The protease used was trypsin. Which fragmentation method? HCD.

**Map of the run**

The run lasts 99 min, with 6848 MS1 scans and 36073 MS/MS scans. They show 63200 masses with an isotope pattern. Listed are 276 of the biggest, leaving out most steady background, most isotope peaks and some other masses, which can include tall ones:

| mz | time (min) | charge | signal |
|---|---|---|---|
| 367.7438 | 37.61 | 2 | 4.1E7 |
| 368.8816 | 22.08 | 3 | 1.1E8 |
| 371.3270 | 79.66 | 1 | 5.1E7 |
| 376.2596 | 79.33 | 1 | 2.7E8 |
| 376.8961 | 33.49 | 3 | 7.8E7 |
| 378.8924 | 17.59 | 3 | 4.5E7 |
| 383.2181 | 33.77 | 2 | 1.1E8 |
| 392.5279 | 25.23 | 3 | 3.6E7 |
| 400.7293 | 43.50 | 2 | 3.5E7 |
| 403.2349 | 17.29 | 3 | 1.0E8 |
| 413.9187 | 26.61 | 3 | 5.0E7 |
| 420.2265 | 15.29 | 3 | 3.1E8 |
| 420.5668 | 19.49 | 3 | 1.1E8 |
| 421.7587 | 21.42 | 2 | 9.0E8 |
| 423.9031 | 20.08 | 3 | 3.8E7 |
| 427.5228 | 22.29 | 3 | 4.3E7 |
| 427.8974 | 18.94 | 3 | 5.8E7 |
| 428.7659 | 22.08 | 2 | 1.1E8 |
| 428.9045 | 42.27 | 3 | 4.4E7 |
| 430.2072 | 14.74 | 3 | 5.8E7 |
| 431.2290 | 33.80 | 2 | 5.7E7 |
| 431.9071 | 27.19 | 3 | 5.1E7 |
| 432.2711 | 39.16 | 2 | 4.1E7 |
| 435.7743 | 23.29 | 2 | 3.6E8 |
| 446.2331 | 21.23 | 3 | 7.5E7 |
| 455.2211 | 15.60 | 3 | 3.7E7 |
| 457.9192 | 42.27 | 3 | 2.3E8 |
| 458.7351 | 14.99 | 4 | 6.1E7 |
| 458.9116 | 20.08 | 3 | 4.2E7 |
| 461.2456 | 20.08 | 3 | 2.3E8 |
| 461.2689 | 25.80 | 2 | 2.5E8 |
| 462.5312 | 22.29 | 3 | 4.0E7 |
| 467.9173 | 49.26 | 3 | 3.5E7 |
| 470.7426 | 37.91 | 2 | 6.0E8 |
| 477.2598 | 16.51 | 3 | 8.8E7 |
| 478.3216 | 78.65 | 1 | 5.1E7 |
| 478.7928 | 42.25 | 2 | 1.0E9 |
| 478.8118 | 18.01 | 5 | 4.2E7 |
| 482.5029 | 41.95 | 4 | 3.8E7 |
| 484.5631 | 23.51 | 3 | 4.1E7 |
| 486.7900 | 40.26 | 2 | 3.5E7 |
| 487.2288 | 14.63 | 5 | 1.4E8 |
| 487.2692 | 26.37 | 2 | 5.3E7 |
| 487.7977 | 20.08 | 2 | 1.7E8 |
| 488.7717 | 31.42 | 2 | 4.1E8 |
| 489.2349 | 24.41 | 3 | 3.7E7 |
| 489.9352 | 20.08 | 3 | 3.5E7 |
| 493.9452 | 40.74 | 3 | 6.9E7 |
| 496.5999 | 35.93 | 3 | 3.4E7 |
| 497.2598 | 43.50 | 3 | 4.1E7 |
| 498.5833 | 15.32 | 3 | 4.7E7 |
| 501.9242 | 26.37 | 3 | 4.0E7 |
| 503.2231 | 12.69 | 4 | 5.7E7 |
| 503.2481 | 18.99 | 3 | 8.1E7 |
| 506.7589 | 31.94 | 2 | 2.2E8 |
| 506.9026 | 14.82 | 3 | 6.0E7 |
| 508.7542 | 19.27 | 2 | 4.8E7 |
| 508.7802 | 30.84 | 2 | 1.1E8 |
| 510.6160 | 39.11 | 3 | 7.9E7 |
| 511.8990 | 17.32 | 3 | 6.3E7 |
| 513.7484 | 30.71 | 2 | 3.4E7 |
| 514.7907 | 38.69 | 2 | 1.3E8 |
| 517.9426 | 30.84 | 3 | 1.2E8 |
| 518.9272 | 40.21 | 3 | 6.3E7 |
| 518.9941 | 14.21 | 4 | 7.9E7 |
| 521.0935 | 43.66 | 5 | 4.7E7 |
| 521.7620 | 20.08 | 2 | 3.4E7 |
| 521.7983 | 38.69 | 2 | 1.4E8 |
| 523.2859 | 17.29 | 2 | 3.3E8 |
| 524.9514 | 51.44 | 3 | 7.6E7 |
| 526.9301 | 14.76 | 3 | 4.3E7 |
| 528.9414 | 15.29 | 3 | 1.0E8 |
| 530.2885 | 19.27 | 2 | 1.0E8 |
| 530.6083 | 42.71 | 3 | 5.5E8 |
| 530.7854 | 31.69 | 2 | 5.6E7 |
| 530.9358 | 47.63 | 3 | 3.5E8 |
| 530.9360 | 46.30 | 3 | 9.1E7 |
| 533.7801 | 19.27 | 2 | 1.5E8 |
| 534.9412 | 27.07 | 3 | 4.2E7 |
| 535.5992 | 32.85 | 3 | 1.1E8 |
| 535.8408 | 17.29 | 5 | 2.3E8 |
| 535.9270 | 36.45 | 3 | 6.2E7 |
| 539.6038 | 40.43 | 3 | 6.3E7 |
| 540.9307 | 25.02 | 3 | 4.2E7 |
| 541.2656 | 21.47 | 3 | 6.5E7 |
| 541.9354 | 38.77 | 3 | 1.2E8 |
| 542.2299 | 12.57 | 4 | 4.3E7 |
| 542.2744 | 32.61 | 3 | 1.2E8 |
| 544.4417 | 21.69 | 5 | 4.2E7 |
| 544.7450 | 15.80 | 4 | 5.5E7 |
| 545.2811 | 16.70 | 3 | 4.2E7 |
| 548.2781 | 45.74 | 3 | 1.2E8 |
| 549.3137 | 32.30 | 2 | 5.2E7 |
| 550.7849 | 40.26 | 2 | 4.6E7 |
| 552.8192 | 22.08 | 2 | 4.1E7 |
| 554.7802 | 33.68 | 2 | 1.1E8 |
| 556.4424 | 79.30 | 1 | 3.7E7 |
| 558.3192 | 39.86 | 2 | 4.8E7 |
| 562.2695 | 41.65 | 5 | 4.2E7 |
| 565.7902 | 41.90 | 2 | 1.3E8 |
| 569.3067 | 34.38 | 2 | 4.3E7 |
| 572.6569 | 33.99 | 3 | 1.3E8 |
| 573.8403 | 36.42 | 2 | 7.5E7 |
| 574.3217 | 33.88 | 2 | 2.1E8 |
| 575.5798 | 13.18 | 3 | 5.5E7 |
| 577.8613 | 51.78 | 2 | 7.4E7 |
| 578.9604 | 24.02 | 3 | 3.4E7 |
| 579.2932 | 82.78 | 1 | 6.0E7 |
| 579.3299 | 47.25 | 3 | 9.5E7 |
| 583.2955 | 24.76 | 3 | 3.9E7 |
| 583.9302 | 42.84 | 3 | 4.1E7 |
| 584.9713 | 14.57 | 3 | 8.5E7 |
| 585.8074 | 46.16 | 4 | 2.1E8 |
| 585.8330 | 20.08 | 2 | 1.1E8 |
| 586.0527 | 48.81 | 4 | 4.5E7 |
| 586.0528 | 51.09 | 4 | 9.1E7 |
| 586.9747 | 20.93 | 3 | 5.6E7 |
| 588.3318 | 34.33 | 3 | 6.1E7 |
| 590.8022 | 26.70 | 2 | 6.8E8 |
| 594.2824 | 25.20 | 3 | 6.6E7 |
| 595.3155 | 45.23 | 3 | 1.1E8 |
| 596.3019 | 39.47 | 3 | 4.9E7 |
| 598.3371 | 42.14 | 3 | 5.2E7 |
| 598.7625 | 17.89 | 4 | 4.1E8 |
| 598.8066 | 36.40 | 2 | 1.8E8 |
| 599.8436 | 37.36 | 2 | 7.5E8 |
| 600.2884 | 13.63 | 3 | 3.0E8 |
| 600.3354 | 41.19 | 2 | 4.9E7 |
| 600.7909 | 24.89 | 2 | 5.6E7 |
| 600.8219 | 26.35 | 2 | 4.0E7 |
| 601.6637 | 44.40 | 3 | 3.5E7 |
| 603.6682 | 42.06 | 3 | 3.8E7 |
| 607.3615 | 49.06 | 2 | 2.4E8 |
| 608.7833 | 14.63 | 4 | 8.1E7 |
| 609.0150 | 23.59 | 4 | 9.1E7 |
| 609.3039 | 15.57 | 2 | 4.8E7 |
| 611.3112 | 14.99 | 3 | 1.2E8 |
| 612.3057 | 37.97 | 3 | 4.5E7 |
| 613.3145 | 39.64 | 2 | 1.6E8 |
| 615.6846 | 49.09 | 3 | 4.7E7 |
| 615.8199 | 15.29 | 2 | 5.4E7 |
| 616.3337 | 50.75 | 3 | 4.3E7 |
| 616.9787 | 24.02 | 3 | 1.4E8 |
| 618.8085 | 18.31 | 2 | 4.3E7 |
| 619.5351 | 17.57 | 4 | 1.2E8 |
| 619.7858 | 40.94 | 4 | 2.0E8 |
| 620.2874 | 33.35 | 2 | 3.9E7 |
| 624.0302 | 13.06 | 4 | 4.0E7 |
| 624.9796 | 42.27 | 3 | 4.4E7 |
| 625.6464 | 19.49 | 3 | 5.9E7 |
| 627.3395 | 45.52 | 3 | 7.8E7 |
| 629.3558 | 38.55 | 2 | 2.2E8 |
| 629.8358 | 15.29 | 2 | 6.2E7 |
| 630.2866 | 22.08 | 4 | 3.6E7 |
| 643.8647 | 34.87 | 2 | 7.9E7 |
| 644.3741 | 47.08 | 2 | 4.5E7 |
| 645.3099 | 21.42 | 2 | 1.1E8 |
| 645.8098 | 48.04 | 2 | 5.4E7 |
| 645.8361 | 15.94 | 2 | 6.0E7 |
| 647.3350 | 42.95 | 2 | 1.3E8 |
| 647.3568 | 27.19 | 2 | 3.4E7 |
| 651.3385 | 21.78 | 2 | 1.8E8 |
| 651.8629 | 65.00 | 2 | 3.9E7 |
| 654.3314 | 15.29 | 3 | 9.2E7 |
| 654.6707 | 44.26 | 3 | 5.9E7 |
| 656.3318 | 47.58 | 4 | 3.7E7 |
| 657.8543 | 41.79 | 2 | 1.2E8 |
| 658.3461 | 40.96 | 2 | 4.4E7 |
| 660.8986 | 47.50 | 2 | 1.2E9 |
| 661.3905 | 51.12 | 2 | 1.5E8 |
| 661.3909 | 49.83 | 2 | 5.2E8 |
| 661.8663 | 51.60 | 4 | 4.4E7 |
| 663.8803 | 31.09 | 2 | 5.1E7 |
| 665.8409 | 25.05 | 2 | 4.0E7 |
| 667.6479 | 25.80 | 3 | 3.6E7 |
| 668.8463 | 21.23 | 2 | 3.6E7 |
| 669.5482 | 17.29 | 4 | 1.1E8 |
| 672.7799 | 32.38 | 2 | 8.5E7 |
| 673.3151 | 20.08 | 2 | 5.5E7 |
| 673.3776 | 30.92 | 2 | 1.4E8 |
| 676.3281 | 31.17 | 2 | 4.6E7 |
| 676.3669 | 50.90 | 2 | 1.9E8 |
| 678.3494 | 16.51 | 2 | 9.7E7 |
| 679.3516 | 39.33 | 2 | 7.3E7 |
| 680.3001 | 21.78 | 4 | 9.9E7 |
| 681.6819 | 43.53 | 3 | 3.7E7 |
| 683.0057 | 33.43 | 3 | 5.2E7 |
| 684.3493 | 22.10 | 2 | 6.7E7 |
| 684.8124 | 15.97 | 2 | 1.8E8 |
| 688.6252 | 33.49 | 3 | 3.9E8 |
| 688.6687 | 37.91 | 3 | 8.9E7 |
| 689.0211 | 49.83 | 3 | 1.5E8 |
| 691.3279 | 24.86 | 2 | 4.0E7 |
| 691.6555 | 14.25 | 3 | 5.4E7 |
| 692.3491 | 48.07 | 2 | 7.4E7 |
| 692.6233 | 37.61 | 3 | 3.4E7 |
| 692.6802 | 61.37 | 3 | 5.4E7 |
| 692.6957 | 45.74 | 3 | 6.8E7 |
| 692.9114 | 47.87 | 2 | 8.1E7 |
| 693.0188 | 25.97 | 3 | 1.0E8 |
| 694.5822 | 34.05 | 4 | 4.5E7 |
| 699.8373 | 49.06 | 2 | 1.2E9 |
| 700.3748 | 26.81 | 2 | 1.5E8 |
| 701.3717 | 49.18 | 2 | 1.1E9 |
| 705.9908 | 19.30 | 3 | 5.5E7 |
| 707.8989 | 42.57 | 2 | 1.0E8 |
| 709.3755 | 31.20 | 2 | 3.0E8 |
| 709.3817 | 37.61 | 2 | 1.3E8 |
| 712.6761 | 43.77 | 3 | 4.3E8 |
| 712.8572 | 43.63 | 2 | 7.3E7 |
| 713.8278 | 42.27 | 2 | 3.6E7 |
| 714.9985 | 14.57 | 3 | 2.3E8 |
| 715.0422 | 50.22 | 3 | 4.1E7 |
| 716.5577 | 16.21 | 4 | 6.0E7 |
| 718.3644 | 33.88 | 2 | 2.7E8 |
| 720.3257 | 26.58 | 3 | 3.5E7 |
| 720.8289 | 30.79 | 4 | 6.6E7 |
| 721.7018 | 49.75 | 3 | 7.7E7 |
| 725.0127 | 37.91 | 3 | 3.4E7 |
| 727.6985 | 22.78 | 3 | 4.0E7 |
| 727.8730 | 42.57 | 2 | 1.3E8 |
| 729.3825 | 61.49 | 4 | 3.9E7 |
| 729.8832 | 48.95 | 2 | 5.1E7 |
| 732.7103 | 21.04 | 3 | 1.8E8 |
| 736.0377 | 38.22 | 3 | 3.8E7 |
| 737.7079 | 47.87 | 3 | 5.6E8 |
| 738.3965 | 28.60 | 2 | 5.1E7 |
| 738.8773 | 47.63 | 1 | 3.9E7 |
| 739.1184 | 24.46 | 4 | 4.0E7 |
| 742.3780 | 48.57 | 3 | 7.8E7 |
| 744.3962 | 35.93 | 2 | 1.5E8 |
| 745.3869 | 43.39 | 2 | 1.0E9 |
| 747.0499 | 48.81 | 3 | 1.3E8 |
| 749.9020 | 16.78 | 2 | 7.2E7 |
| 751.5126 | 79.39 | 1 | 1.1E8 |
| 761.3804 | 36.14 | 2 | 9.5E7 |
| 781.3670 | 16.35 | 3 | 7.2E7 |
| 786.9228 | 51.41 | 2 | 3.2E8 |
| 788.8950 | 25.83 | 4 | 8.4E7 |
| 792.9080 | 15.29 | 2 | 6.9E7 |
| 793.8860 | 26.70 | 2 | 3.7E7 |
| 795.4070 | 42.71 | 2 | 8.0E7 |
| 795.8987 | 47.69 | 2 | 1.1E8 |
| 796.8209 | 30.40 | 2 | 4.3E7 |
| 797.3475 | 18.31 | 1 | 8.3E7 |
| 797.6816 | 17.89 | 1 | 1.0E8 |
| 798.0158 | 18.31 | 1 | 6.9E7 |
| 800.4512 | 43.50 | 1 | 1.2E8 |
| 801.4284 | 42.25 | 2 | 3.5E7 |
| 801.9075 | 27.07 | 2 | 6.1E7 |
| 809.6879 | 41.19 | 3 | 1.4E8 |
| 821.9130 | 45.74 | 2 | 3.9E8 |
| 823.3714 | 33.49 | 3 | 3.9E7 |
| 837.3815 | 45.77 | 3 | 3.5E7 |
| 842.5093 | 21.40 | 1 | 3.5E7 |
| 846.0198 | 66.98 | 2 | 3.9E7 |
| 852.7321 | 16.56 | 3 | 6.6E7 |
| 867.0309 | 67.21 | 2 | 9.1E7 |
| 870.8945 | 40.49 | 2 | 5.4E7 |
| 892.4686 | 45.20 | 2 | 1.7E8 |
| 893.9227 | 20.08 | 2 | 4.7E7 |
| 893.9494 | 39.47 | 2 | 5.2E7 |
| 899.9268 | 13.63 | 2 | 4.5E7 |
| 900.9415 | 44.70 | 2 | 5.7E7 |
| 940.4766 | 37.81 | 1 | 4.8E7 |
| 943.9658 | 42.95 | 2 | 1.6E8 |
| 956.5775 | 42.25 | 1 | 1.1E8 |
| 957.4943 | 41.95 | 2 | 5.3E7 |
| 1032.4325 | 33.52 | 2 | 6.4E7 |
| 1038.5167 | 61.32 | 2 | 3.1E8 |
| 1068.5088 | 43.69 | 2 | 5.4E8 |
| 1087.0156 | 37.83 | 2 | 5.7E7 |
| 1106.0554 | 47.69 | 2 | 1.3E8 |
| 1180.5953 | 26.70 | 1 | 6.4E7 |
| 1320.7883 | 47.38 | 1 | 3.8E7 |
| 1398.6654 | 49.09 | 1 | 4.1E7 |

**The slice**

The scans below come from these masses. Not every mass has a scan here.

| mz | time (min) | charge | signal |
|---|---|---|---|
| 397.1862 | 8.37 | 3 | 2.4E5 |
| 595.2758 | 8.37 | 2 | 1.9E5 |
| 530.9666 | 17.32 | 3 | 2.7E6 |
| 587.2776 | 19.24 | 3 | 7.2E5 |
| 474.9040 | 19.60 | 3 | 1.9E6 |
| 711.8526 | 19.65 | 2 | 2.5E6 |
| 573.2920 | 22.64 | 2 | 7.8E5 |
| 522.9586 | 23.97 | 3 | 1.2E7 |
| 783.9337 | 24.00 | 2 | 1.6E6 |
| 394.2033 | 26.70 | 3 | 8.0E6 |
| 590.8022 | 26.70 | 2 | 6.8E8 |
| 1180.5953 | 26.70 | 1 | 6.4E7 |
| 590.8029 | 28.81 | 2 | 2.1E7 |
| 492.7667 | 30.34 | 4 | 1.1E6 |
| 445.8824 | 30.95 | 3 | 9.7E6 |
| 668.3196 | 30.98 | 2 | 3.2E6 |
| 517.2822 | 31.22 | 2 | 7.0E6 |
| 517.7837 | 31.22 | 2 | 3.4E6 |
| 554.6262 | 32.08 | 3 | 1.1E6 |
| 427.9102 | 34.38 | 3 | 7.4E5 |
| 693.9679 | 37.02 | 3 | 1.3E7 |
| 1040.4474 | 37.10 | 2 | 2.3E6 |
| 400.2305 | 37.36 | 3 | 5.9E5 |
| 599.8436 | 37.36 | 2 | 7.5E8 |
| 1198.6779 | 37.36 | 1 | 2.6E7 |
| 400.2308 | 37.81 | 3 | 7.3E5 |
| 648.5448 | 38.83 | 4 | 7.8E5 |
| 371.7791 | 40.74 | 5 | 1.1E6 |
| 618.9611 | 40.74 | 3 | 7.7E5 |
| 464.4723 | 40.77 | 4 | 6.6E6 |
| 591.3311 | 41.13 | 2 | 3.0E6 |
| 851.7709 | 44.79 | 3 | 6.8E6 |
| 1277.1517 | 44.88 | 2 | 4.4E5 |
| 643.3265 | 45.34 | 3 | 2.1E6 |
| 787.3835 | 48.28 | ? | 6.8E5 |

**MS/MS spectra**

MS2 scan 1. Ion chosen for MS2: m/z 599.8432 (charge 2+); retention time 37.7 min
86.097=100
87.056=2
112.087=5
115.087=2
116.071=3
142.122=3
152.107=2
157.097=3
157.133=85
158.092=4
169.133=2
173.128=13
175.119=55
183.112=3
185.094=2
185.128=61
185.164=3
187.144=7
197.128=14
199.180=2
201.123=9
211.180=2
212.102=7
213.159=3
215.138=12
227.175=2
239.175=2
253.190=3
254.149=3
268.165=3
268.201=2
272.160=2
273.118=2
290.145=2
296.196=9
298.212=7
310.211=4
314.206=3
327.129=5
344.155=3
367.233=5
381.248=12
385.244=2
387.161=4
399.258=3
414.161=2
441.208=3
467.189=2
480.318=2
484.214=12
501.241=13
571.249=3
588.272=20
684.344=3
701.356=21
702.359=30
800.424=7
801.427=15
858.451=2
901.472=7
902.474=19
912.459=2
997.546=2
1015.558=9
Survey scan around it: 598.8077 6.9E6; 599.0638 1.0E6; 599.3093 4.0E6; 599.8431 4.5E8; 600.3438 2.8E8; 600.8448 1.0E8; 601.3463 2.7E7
Assignment: AILTVLSPNDR
Estimated confidence: 99%
Fragment ions:
86.097  immonium L/I
87.056  immonium N
112.087  immonium R-NH3
157.133  a2
158.092  y1-NH3
173.128  int. TV-CO
175.119  y1
183.112  int. TV-H2O
185.128  b2
185.164  int. VL-CO
187.144  int. LT-CO
197.128  int. LT-H2O
199.180  int. IL-CO
201.123  int. TV
212.102  int. PN
213.159  int. VL
215.138  int. LT
227.175  int. IL
273.118  y2-NH3
290.145  y2
296.196  int. LTV-H2O
298.212  b3
314.206  int. LTV
327.129  int. PND
381.248  b4-H2O
387.161  y3-NH3
399.258  b4
414.161  int. SPND
480.318  b5-H2O
484.214  y4-NH3
501.241  y4
571.249  y5-NH3
588.272  y5
701.356  y6
800.424  y7
901.472  y8

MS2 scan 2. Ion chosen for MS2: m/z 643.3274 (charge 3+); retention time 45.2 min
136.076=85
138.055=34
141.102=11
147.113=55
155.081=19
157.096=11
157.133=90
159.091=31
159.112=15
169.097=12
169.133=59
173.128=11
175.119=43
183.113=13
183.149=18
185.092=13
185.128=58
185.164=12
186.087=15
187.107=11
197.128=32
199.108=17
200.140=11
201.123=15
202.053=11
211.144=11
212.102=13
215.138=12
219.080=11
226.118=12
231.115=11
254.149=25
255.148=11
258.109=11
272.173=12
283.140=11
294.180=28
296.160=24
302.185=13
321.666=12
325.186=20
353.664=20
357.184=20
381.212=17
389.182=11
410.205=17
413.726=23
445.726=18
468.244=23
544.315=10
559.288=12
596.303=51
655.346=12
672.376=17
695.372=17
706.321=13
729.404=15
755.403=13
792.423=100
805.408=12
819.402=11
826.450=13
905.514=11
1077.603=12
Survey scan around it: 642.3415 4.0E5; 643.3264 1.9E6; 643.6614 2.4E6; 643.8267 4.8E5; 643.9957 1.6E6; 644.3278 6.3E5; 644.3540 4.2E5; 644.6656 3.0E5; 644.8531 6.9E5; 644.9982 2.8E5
Assignment: LAMQE[Carbamidomethyl]FM[Oxidation]VLPVGASSFK
Estimated confidence: 50%
Other candidates: LAM[Carbamidomethyl]QEFM[Oxidation]VLPVGASSFK [10%]; [Carbamidomethyl]-LAM[Oxidation]QEFMVLPVGASSFK [5%]
Same sequence; the site is what is uncertain.
Fragment ions under the best match:
147.113  y1
157.133  a2
185.128  b2
254.149  int. PVG
294.180  y2
325.186  int. PVGA
381.212  y3
468.244  y4
596.303  y6
695.372  y7
792.423  y8
905.514  y9

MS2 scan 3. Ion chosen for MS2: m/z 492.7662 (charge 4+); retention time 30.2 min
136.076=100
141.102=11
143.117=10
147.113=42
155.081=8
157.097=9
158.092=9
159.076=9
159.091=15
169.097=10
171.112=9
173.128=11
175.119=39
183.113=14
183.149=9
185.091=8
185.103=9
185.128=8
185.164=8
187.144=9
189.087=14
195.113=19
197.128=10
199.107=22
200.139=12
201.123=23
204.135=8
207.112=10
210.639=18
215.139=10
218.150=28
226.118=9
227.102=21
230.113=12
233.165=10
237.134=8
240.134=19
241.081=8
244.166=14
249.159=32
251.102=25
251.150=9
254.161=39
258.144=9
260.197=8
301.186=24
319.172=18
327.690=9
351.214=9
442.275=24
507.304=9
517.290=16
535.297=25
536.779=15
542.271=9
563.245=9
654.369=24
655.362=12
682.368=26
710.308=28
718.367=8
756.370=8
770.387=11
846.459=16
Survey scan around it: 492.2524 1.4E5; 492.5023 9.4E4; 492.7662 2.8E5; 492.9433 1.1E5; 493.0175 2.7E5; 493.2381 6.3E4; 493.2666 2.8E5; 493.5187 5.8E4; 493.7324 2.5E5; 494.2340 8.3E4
Assignment: PRPPSFLTPEKEEEIAK
Estimated confidence: 99%
Fragment ions:
147.113  y1
200.139  y2-H2O
201.123  y2-NH3
218.150  y2
237.134  b2-NH3
254.161  b2
351.214  b3
507.304  a5
517.290  b5-H2O
535.297  b5
536.779  y9^2
654.369  a6
682.368  b6
718.367  y6
846.459  y7

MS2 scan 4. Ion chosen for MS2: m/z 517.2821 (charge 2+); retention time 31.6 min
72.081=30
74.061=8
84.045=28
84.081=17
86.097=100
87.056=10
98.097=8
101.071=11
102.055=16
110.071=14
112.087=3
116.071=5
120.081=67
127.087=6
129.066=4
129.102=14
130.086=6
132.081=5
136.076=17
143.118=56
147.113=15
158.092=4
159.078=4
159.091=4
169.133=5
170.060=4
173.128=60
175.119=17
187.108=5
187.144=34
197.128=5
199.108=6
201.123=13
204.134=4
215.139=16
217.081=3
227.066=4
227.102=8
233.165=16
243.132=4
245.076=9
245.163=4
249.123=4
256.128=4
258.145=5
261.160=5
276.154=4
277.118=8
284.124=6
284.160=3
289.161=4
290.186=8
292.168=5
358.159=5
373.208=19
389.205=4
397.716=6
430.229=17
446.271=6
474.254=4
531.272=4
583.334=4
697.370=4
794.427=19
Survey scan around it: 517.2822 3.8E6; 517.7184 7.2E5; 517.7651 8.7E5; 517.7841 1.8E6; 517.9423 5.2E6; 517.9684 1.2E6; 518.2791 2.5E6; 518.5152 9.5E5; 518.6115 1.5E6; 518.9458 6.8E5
Assignment: TVGATTLNEK
Estimated confidence: 45%
Fragment ions:
72.081  immonium V
74.061  a1
84.045  immonium E-H2O
84.081  immonium K-NH3
86.097  immonium L/I
87.056  immonium N
102.055  immonium E
129.102  y1-H2O
130.086  y1-NH3
147.113  y1
173.128  a2
201.123  b2
258.145  b3
276.154  y2
430.229  b5
531.272  b6
Probable second peptide in the scan: SLTLEDVPNHGTIR [z=3] - y1 175.119, y4 446.271, y5 583.334, y6 697.370, y7 794.427

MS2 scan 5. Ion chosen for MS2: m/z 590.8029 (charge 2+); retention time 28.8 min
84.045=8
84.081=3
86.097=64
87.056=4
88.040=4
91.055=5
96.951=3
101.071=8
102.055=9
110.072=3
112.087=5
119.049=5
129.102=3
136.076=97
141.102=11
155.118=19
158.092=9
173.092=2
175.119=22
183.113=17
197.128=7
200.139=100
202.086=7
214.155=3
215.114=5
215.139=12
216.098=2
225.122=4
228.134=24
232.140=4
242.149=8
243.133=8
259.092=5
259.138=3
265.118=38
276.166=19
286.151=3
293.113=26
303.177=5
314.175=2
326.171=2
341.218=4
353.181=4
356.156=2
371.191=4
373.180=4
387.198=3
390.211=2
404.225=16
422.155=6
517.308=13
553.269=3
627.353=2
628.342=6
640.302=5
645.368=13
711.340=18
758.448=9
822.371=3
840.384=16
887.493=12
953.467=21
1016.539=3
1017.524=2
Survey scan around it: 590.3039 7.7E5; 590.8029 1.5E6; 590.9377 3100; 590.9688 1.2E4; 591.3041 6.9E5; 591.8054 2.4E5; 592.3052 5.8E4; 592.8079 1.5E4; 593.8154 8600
Assignment: NILEASYNTR
Estimated confidence: 99%
Fragment ions:
84.045  immonium E-H2O
86.097  immonium L/I
87.056  a1
102.055  immonium E
112.087  immonium R-NH3
136.076  immonium Y
158.092  y1-NH3
175.119  y1
200.139  a2
215.139  int. LE-CO
216.098  int. NT
225.122  int. LE-H2O
228.134  b2
243.133  int. LE
259.138  y2-NH3
276.166  y2
341.218  b3
373.180  y3-NH3
390.211  y3
553.269  y4
640.302  y5
711.340  y6
822.371  y7-H2O
840.384  y7
953.467  y8
Probable second peptide in the scan: YEELQITAGR [z=2] - y2 232.140, b2 293.113, y3 303.177, y4 404.225, b3 422.155, y5 517.308, y6 645.368, y7 758.448, y8 887.493, y9 1016.539

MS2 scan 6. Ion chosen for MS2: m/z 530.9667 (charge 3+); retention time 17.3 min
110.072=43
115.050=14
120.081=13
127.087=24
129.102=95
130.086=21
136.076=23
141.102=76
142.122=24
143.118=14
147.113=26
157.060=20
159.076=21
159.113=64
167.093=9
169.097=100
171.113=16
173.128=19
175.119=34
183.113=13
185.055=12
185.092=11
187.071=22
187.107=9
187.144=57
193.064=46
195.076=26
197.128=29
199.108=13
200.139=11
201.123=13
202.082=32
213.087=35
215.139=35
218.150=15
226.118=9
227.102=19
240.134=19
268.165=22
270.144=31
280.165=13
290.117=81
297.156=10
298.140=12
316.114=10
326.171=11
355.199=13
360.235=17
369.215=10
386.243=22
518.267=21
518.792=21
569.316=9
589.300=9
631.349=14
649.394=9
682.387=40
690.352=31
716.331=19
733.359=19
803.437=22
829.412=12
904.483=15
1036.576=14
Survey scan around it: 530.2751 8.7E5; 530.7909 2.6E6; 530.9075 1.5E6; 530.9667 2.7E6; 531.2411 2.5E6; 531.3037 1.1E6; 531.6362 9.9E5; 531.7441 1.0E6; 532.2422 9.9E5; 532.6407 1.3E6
Assignment: SVPAVTPEKPQAPAAK
Estimated confidence: 99%
Fragment ions:
129.102  y1-H2O
130.086  y1-NH3
147.113  y1
159.113  a2
169.097  b2-H2O
187.107  b2
200.139  y2-H2O
201.123  y2-NH3
218.150  y2
240.134  int. APA
268.165  int. VPA
297.156  int. PQA
355.199  b4
369.215  y4-NH3
386.243  y4
518.792  y10^2
569.316  y11^2
682.387  y7
1036.576  y10

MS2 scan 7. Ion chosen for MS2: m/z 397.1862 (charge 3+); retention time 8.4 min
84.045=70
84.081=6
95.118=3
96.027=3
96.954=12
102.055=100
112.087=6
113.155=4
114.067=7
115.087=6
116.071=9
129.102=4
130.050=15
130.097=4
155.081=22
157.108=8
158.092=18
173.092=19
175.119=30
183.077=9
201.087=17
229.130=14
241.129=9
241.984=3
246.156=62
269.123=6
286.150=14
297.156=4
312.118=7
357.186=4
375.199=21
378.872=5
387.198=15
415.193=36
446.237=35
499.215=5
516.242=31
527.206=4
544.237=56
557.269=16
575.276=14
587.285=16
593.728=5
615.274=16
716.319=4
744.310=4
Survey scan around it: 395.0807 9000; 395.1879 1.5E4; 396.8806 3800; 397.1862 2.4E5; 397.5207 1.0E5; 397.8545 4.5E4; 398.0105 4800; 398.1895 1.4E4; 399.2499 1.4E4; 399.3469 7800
Assignment: REEEAEAEAR
Estimated confidence: 99%
Fragment ions:
84.045  immonium E-H2O
102.055  immonium E
112.087  immonium R-NH3
157.108  y1-H2O
158.092  y1-NH3
173.092  int. EA-CO
175.119  y1
183.077  int. EA-H2O
201.087  int. EA
229.130  y2-NH3
246.156  y2
269.123  b2-NH3
286.150  b2
357.186  y3-H2O
375.199  y3
387.198  a3
415.193  b3
446.237  y4
499.215  b9-H2O^2
516.242  a4
527.206  b4-NH3
544.237  b4
557.269  y5-H2O
575.276  y5
615.274  b5
716.319  a6
744.310  b6

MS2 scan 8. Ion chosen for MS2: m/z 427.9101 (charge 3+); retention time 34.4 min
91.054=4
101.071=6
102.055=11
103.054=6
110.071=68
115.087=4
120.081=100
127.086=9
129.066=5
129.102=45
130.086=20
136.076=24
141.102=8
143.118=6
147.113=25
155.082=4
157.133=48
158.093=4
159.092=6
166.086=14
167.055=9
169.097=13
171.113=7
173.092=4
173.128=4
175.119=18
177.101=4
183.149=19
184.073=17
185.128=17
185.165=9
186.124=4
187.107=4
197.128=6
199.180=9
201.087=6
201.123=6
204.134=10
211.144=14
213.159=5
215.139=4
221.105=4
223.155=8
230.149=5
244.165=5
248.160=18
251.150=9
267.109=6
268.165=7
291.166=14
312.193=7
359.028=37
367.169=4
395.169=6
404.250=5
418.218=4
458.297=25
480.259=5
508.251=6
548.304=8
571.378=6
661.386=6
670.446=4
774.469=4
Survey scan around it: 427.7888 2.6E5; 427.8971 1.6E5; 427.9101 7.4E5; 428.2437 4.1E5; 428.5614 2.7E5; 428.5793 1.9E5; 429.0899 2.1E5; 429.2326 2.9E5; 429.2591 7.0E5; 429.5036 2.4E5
Assignment: LGAEHLLSGLSGK
Estimated confidence: 99%
Fragment ions:
102.055  immonium E
110.071  immonium H
129.102  y1-H2O
130.086  y1-NH3
143.118  a2
147.113  y1
171.113  b2
186.124  y2-H2O
187.107  y2-NH3
204.134  y2
291.166  y3
395.169  int. GAEH
404.250  y4
480.259  a5
508.251  b5
548.304  y6
661.386  y7
774.469  y8

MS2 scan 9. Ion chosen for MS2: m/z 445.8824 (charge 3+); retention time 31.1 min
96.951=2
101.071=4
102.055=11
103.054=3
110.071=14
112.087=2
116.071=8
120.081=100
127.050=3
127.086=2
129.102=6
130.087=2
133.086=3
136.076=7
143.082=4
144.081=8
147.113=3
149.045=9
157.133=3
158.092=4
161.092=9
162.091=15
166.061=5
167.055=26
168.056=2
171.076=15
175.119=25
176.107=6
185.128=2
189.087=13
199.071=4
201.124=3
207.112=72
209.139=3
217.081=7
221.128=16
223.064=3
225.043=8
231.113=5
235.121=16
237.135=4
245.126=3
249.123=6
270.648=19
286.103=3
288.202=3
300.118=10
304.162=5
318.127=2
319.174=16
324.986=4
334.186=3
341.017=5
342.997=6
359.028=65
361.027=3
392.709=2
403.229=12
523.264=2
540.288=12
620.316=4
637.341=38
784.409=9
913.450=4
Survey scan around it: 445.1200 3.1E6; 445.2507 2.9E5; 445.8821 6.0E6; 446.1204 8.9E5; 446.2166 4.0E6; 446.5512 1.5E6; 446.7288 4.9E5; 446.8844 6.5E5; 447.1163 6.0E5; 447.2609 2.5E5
Assignment: SFTSEFPHVER
Estimated confidence: 95%
Fragment ions:
102.055  immonium E
110.071  immonium H
112.087  immonium R-NH3
120.081  immonium F
158.092  y1-NH3
161.092  int. TS-CO
171.076  int. TS-H2O
175.119  y1
189.087  int. TS
199.071  int. SE-H2O
207.112  a2
209.139  int. HV-CO
217.081  int. SE
221.128  int. FT-CO
231.113  int. FT-H2O
235.121  int. PH
237.135  int. HV
245.126  int. FP
249.123  int. FT
270.648  y4^2
300.118  int. TSE-H2O
304.162  y2
318.127  int. TSE
319.174  y5^2
334.186  int. PHV
392.709  y6^2
403.229  y3
523.264  y4-NH3
540.288  y4
620.316  y5-NH3
637.341  y5
784.409  y6
913.450  y7

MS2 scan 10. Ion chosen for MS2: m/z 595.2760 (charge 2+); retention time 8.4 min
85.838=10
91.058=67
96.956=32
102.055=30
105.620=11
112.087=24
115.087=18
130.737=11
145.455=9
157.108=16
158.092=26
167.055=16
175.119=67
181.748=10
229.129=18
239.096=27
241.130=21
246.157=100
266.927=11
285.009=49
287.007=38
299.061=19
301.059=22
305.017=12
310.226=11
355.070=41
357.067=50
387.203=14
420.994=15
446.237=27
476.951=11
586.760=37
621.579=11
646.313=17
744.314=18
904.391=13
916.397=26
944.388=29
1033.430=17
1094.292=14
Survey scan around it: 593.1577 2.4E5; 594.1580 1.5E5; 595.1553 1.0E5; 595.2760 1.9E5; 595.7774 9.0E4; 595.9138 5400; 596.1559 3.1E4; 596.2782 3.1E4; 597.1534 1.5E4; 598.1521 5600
Same neutral mass as scan 7, in a different charge state and at about the same time. The peaks in common include that scan's b6, y1, y2 and y4.
Assignment: REEEAEAEAR
Estimated confidence: 99%
Fragment ions:
102.055  immonium E
112.087  immonium R-NH3
157.108  y1-H2O
158.092  y1-NH3
175.119  y1
229.129  y2-NH3
246.157  y2
387.203  a3
446.237  y4
586.760  prec-NH3^2
646.313  y6
744.314  b6
904.391  y8
916.397  a8
944.388  b8
1033.430  y9

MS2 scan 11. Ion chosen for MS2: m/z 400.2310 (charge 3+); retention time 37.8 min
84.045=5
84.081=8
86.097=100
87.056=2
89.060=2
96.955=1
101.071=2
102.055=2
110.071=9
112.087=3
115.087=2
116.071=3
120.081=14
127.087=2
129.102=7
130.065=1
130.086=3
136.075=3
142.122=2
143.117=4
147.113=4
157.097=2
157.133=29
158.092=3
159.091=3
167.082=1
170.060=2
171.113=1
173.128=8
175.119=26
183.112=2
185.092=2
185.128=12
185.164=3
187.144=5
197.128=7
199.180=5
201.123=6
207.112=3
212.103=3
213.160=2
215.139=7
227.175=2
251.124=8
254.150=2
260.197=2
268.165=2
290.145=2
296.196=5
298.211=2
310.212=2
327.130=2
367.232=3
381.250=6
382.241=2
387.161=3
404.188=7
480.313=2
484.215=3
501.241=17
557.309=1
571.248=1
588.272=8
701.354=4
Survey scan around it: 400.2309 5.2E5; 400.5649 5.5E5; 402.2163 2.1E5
The same neutral mass as scan 1, in a different charge state and at about the same time. Recurring here: that scan's b2, b3, y1, y2, y4, y5 and y6.
Assignment: AILTVLSPNDR
Estimated confidence: 99%
Fragment ions:
86.097  immonium L/I
87.056  immonium N
112.087  immonium R-NH3
157.097  int. SP-CO
157.133  a2
158.092  y1-NH3
167.082  int. SP-H2O
173.128  int. TV-CO
175.119  y1
183.112  int. TV-H2O
185.092  int. SP
185.128  b2
185.164  int. VL-CO
187.144  int. LT-CO
197.128  int. LT-H2O
199.180  int. IL-CO
201.123  int. TV
212.103  int. PN
213.160  int. VL
215.139  int. LT
227.175  int. IL
251.124  y4^2
290.145  y2
298.211  b3
327.130  int. PND
381.250  b4-H2O
387.161  y3-NH3
404.188  y3
480.313  b5-H2O
484.215  y4-NH3
501.241  y4
571.248  y5-NH3
588.272  y5
701.354  y6

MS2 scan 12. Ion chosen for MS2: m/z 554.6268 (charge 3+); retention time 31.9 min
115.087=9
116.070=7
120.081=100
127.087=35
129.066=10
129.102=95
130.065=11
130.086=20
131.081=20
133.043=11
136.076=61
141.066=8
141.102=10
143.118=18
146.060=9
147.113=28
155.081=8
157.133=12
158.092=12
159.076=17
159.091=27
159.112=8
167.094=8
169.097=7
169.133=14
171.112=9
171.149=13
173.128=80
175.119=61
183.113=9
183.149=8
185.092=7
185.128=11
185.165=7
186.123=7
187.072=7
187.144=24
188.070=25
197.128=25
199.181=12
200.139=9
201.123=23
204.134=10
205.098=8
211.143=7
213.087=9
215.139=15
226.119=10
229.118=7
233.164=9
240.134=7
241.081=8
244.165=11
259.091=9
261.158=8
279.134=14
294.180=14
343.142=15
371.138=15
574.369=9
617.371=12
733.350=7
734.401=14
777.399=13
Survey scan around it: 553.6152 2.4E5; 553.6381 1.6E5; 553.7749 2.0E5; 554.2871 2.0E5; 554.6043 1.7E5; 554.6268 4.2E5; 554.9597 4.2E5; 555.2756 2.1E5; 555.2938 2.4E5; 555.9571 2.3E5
Assignment: KNGLEETIC[Carbamidomethyl]SAK[Carbamyl]IR
Estimated confidence: 35%
Fragment ions:
133.043  immonium C(cam)
158.092  y1-NH3
175.119  y1
226.119  b2-NH3
617.371  y5
777.399  y6

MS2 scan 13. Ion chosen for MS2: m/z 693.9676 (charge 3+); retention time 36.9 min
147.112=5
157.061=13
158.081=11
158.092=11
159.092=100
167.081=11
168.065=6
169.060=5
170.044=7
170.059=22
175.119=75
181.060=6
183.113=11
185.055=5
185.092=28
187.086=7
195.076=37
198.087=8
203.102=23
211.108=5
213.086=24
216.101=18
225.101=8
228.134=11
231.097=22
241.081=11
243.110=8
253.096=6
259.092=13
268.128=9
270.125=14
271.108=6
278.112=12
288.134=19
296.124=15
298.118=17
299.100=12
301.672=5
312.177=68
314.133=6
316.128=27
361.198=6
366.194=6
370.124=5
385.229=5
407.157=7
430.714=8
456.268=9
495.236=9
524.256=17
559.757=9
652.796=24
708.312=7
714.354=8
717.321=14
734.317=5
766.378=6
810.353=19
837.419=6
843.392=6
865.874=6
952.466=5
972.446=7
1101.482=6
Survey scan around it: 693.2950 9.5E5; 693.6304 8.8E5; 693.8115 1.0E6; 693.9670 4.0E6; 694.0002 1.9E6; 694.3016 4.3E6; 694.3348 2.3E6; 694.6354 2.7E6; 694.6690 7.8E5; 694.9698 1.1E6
Assignment: ETTEWEWEEEEEAARR
Estimated confidence: 99%
Fragment ions:
158.092  y1-NH3
159.092  immonium W
175.119  y1
203.102  a2
213.086  b2-H2O
231.097  b2
241.081  int. EE-H2O
259.092  int. EE
288.134  int. EW-CO
298.118  int. EW-H2O
301.672  y5^2
314.133  b3-H2O
316.128  int. EW
366.194  y6^2
385.229  y3-NH3
430.714  y7^2
456.268  y4-NH3
495.236  y8^2
559.757  y9^2
652.796  y10^2
708.312  y11-H2O^2
714.354  y6-NH3
717.321  y11^2
810.353  y12^2
843.392  y7-NH3
865.874  y13-H2O^2
972.446  y8-NH3
1101.482  y9-NH3

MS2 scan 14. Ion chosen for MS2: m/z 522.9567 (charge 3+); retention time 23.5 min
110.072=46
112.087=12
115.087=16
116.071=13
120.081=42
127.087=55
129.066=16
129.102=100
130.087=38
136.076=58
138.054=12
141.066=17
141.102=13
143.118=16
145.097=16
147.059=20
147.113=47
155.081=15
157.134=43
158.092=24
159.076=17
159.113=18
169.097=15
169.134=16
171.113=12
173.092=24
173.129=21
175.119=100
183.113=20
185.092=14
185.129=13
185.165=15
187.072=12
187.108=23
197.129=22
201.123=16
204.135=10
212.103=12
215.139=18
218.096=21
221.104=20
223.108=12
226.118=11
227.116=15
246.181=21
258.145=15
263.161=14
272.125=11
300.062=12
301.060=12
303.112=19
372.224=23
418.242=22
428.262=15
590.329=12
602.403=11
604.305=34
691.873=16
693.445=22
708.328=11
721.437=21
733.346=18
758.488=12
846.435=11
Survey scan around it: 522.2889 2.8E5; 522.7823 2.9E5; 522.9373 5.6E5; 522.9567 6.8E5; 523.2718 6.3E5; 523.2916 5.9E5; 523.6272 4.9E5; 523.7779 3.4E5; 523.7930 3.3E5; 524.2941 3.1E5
Assignment: ALSRPPVLEGEATAR
Estimated confidence: 99%
Fragment ions:
112.087  immonium R-NH3
157.134  a2
158.092  y1-NH3
175.119  y1
185.129  b2
263.161  b5^2
418.242  y4
428.262  b4
604.305  y6
691.873  y13^2
693.445  a7
721.437  b7
733.346  y7
846.435  y8

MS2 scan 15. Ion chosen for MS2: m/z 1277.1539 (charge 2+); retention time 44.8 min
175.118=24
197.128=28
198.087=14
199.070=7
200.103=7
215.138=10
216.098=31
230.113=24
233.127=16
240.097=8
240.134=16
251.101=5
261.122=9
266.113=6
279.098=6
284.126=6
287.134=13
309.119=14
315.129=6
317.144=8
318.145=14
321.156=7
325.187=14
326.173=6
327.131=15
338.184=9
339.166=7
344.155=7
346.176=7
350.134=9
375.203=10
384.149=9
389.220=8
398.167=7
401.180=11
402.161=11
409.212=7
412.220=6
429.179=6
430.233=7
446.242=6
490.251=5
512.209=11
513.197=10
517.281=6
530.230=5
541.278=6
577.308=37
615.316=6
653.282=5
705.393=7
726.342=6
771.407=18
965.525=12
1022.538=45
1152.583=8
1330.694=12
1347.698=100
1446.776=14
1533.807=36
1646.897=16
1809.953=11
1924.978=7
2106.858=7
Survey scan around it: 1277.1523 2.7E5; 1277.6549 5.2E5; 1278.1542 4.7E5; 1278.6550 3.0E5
Assignment: LTQSQADYISVPVEGPYKPAAYR
Estimated confidence: 99%
Fragment ions:
175.118  y1
197.128  b2-H2O
198.087  int. QS-H2O
200.103  int. QA
215.138  b2
216.098  int. QS
230.113  int. TQ
233.127  int. PY-CO
240.134  int. PAA
251.101  int. DY-CO
261.122  int. PY
266.113  int. EGP-H2O
279.098  int. DY
284.126  int. EGP
287.134  int. SQA
315.129  int. QAD
317.144  int. TQS
318.145  int. GPY
321.156  y2-NH3
325.187  b3-H2O
326.173  b3-NH3
338.184  y2
344.155  int. QSQ
350.134  int. ADY
389.220  int. PYK
402.161  int. SQAD
409.212  y3
412.220  b4-H2O
430.233  b4
446.242  int. GPYK
577.308  y5
705.393  y6
726.342  b7-H2O
965.525  y8
1022.538  y9
1330.694  y12-NH3
1347.698  y12
1446.776  y13
1533.807  y14
1646.897  y15
1809.953  y16
1924.978  y17

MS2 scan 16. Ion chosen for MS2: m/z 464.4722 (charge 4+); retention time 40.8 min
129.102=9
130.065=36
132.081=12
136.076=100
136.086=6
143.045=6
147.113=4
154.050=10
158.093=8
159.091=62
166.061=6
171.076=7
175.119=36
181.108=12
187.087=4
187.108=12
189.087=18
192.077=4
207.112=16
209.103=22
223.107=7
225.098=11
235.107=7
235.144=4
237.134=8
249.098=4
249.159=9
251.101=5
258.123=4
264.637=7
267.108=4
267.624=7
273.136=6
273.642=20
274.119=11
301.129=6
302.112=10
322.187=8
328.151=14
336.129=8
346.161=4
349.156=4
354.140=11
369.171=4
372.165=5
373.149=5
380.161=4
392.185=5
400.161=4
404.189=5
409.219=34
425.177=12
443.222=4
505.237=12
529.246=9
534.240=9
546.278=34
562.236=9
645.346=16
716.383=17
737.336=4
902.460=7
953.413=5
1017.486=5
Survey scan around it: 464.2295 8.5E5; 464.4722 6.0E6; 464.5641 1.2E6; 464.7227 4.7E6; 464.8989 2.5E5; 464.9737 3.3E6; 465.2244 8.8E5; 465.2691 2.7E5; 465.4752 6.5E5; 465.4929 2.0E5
Assignment: SEHAHYLDWAVHSFR
Estimated confidence: 99%
Fragment ions:
136.076  immonium Y
158.093  y1-NH3
159.091  immonium W
175.119  y1
181.108  int. HA-CO
189.087  a2
207.112  int. SF-CO
209.103  int. HA
225.098  int. HS
235.107  int. SF
237.134  int. VH
249.098  int. EH-H2O
258.123  int. WA
264.637  y4-H2O^2
267.108  int. EH
273.136  int. HY-CO
273.642  y4^2
274.119  int. DW-CO
301.129  int. HY
302.112  int. DW
322.187  y2
336.129  b3-H2O
346.161  int. HAH
354.140  b3
372.165  int. AHY
373.149  int. DWA
409.219  y3
425.177  b4
443.222  y7-NH3^2
529.246  y4-NH3
534.240  a5
546.278  y4
562.236  b5
645.346  y5
716.383  y6
902.460  y7
953.413  b8
1017.486  y8

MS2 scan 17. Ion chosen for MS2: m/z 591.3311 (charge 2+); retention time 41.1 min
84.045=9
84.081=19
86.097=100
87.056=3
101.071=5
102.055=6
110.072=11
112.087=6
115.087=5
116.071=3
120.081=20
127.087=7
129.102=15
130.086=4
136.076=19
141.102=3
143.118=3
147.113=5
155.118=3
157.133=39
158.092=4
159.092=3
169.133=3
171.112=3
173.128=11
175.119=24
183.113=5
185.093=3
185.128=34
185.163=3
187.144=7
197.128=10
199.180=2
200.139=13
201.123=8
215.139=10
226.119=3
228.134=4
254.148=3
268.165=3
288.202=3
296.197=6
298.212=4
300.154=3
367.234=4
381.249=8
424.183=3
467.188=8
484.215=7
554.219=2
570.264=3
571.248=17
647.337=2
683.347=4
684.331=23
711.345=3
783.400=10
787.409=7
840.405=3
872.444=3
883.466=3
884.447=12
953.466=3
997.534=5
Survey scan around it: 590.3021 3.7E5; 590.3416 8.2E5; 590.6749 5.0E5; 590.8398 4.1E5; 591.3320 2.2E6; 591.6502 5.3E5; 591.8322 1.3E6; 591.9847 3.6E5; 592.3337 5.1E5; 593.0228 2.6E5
Compared with scan 11, this peptide measures about 17.02 Da lighter. The peaks in common include that scan's b2, b3 and y1. Moved by the same mass: scan 11's y4 to 484.215, y5 to 571.248, y6 to 684.331.
Assignment: AILTVLSPN[Ammonia-loss]DR
Estimated confidence: 70%
Fragment ions:
86.097  immonium L/I
112.087  immonium R-NH3
157.133  a2
158.092  y1-NH3
173.128  int. TV-CO
175.119  y1
183.113  int. TV-H2O
185.093  int. SP
185.128  b2
187.144  int. LT-CO
197.128  int. LT-H2O
201.123  int. TV
215.139  int. LT
298.212  b3
381.249  b4-H2O
467.188  y4-NH3
484.215  y4
554.219  y5-NH3
571.248  y5
684.331  y6
783.400  y7
884.447  y8
997.534  y9

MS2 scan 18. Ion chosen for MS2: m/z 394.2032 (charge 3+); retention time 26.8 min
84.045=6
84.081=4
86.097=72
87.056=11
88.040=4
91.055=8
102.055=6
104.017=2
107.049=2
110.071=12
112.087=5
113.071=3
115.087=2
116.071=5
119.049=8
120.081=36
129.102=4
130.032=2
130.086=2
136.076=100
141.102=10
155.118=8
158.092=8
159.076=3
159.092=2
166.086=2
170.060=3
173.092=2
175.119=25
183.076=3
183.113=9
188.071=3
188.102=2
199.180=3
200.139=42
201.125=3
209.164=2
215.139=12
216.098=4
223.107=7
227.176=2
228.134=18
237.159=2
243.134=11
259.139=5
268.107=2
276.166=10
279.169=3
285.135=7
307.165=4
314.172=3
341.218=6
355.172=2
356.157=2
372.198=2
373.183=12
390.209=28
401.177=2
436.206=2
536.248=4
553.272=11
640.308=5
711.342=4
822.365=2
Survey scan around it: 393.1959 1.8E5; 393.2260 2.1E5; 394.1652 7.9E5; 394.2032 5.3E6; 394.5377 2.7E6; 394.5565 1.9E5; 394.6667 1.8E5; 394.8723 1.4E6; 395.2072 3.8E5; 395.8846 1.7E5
The same neutral mass as scan 5, in a different charge state, but 2 min earlier. Shared peaks include that scan's b2, b3, y1, y2, y3, y4, y5 and y6.
Assignment: NILEASYNTR
Estimated confidence: 99%
Fragment ions:
84.045  immonium E-H2O
86.097  immonium L/I
87.056  a1
102.055  immonium E
112.087  immonium R-NH3
136.076  immonium Y
158.092  y1-NH3
159.076  int. AS
175.119  y1
188.102  int. NT-CO
199.180  int. IL-CO
200.139  a2
215.139  int. LE-CO
216.098  int. NT
227.176  int. IL
228.134  b2
243.134  int. LE
259.139  y2-NH3
276.166  y2
314.172  int. LEA
341.218  b3
372.198  y3-H2O
373.183  y3-NH3
390.209  y3
536.248  y4-NH3
553.272  y4
640.308  y5
711.342  y6
822.365  y7-H2O

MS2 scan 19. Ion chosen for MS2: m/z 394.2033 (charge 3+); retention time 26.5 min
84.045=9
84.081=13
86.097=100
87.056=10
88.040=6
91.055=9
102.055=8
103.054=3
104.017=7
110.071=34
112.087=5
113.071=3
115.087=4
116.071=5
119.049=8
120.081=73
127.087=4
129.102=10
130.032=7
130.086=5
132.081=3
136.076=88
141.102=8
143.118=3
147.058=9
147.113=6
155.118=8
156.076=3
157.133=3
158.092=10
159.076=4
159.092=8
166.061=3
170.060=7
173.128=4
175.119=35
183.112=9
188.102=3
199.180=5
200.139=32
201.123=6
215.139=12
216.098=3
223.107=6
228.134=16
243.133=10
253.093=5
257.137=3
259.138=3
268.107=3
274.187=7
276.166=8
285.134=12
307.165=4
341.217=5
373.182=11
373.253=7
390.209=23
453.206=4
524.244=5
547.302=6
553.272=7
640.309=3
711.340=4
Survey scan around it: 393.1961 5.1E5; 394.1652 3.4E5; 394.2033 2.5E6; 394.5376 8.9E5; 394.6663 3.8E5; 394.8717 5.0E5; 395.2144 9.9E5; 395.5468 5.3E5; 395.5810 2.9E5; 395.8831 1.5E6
Same precursor as scan 18 and at about the same time. Recurring here: scan 18's b2, b3, y1, y2, y3, y4, y5 and y6.
Assignment: NILEASYNTR
Estimated confidence: 99%
Fragment ions:
84.045  immonium E-H2O
86.097  immonium L/I
87.056  a1
102.055  immonium E
112.087  immonium R-NH3
136.076  immonium Y
158.092  y1-NH3
159.076  int. AS
175.119  y1
188.102  int. NT-CO
200.139  a2
215.139  int. LE-CO
216.098  int. NT
228.134  b2
243.133  int. LE
259.138  y2-NH3
276.166  y2
341.217  b3
373.182  y3-NH3
390.209  y3
553.272  y4
640.309  y5
711.340  y6

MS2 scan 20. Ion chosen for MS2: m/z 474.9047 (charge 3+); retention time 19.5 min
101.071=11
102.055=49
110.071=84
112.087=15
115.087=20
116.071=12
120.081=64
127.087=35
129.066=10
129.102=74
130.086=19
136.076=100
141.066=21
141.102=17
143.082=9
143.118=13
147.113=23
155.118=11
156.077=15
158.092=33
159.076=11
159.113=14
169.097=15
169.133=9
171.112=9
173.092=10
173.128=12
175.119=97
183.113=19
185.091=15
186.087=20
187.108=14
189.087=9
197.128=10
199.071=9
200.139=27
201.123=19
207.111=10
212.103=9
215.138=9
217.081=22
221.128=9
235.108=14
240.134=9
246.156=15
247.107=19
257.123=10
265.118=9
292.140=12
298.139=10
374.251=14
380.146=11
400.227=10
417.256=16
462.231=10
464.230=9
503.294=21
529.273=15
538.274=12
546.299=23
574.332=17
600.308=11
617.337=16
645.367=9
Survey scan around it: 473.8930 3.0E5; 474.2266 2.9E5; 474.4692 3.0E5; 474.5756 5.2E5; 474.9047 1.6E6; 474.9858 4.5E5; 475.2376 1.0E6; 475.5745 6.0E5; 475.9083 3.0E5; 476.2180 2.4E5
Assignment: VSEYAANAAEK[Carbamyl]AR
Estimated confidence: 90%
Fragment ions:
102.055  immonium E
112.087  immonium R-NH3
136.076  immonium Y
158.092  y1-NH3
159.113  a2
169.097  b2-H2O
175.119  y1
187.108  b2
246.156  y2
257.123  int. AAN
298.139  b3-H2O
380.146  int. SEY
400.227  y3-NH3
417.256  y3
464.230  y9-NH3^2
529.273  y4-NH3
546.299  y4
600.308  y5-NH3
617.337  y5

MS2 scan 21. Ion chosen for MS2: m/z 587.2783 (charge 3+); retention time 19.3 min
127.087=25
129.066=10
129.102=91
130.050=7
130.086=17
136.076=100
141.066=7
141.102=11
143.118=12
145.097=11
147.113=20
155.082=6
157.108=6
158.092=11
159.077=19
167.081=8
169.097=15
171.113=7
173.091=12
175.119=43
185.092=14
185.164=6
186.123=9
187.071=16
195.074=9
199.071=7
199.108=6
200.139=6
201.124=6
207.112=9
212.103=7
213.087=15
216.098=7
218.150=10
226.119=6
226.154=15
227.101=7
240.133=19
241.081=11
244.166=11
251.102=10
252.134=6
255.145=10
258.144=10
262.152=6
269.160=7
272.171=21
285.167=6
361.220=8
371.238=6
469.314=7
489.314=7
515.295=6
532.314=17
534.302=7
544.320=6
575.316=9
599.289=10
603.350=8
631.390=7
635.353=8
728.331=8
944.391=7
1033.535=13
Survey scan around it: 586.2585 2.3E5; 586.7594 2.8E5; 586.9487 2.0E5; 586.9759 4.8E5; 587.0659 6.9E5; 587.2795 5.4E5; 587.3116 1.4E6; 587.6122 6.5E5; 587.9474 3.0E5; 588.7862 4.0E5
Assignment: no peptide assigned

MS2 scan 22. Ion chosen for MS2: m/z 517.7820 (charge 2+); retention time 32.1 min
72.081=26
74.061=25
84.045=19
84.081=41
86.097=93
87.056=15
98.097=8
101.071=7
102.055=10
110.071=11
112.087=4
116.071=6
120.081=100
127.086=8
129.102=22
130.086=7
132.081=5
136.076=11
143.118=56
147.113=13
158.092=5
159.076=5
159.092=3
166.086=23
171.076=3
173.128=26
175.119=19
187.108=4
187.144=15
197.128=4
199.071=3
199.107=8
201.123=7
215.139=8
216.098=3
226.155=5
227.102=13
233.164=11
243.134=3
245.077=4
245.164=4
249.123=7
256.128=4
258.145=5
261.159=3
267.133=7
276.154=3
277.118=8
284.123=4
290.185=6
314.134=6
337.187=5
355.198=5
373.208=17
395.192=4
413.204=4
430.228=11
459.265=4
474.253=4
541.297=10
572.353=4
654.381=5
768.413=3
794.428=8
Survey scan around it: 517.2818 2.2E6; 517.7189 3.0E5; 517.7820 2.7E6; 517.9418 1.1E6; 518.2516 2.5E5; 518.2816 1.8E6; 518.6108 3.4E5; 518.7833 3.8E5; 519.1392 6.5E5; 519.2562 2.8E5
Assignment: TVGATTLNEK selected as M+1
Estimated confidence: 50%
Fragment ions:
72.081  immonium V
74.061  a1
84.045  immonium E-H2O
84.081  immonium K-NH3
86.097  immonium L/I
87.056  immonium N
102.055  immonium E
129.102  y1-H2O
130.086  y1-NH3
147.113  y1
173.128  a2
201.123  b2
258.145  b3
276.154  y2
430.228  b5

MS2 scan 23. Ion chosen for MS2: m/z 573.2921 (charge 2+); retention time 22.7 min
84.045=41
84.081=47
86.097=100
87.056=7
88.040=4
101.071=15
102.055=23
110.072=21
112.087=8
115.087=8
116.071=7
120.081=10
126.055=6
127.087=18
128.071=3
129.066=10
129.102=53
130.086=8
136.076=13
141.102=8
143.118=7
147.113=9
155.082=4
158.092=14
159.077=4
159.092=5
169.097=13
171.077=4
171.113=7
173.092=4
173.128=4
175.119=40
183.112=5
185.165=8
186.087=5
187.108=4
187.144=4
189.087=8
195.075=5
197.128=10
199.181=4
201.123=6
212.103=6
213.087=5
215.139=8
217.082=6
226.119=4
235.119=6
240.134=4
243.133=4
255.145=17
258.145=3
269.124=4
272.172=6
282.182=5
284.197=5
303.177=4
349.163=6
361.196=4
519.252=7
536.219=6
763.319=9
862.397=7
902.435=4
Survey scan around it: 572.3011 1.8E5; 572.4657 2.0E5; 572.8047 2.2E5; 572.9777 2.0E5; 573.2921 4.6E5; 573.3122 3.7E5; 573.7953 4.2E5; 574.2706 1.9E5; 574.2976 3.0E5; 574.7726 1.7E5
Assignment: LGLVEDSEGAR
Estimated confidence: 95%
Fragment ions:
84.045  immonium E-H2O
86.097  immonium L/I
88.040  immonium D
102.055  immonium E
112.087  immonium R-NH3
143.118  a2
158.092  y1-NH3
171.113  b2
175.119  y1
284.197  b3
303.177  y3
519.252  y5
763.319  y7
862.397  y8

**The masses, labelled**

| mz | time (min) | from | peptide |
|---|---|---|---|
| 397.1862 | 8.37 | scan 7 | REEEAEAEAR |
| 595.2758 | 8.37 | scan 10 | REEEAEAEAR |
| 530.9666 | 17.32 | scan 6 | SVPAVTPEKPQAPAAK |
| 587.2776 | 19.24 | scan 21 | unknown |
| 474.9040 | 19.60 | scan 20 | VSEYAANAAEK[Carbamyl]AR |
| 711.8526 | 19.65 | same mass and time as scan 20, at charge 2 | VSEYAANAAEK[Carbamyl]AR |
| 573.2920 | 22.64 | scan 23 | LGLVEDSEGAR |
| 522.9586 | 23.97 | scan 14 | ALSRPPVLEGEATAR |
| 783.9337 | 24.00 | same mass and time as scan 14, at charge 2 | ALSRPPVLEGEATAR |
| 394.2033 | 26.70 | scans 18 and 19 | NILEASYNTR |
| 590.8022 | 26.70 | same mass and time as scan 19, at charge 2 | NILEASYNTR |
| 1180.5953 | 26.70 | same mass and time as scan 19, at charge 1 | NILEASYNTR |
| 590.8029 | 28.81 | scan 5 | NILEASYNTR |
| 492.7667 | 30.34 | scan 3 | PRPPSFLTPEKEEEIAK |
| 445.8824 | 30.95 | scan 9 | SFTSEFPHVER |
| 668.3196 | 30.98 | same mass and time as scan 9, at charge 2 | SFTSEFPHVER |
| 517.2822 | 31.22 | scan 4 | TVGATTLNEK (only a guess) |
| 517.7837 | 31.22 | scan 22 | TVGATTLNEK selected as M+1 (uncertain) |
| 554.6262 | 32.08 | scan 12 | KNGLEETIC[Carbamidomethyl]SAK[Carbamyl]IR (only a guess) |
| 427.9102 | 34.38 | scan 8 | LGAEHLLSGLSGK |
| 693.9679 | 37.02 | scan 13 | ETTEWEWEEEEEAARR |
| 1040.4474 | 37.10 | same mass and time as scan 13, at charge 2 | ETTEWEWEEEEEAARR |
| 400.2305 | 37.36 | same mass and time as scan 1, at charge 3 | AILTVLSPNDR |
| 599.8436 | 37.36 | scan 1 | AILTVLSPNDR |
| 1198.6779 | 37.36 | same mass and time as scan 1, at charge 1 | AILTVLSPNDR |
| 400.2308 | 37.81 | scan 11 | AILTVLSPNDR |
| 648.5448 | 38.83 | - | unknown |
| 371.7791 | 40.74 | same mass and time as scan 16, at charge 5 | SEHAHYLDWAVHSFR |
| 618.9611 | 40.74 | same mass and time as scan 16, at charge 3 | SEHAHYLDWAVHSFR |
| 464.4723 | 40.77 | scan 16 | SEHAHYLDWAVHSFR |
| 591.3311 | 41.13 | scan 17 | AILTVLSPN[Ammonia-loss]DR (uncertain) |
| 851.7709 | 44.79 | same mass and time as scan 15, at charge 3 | LTQSQADYISVPVEGPYKPAAYR |
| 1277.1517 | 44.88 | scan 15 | LTQSQADYISVPVEGPYKPAAYR |
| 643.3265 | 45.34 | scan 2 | LAMQE[Carbamidomethyl]FM[Oxidation]VLPVGASSFK (only a guess) |
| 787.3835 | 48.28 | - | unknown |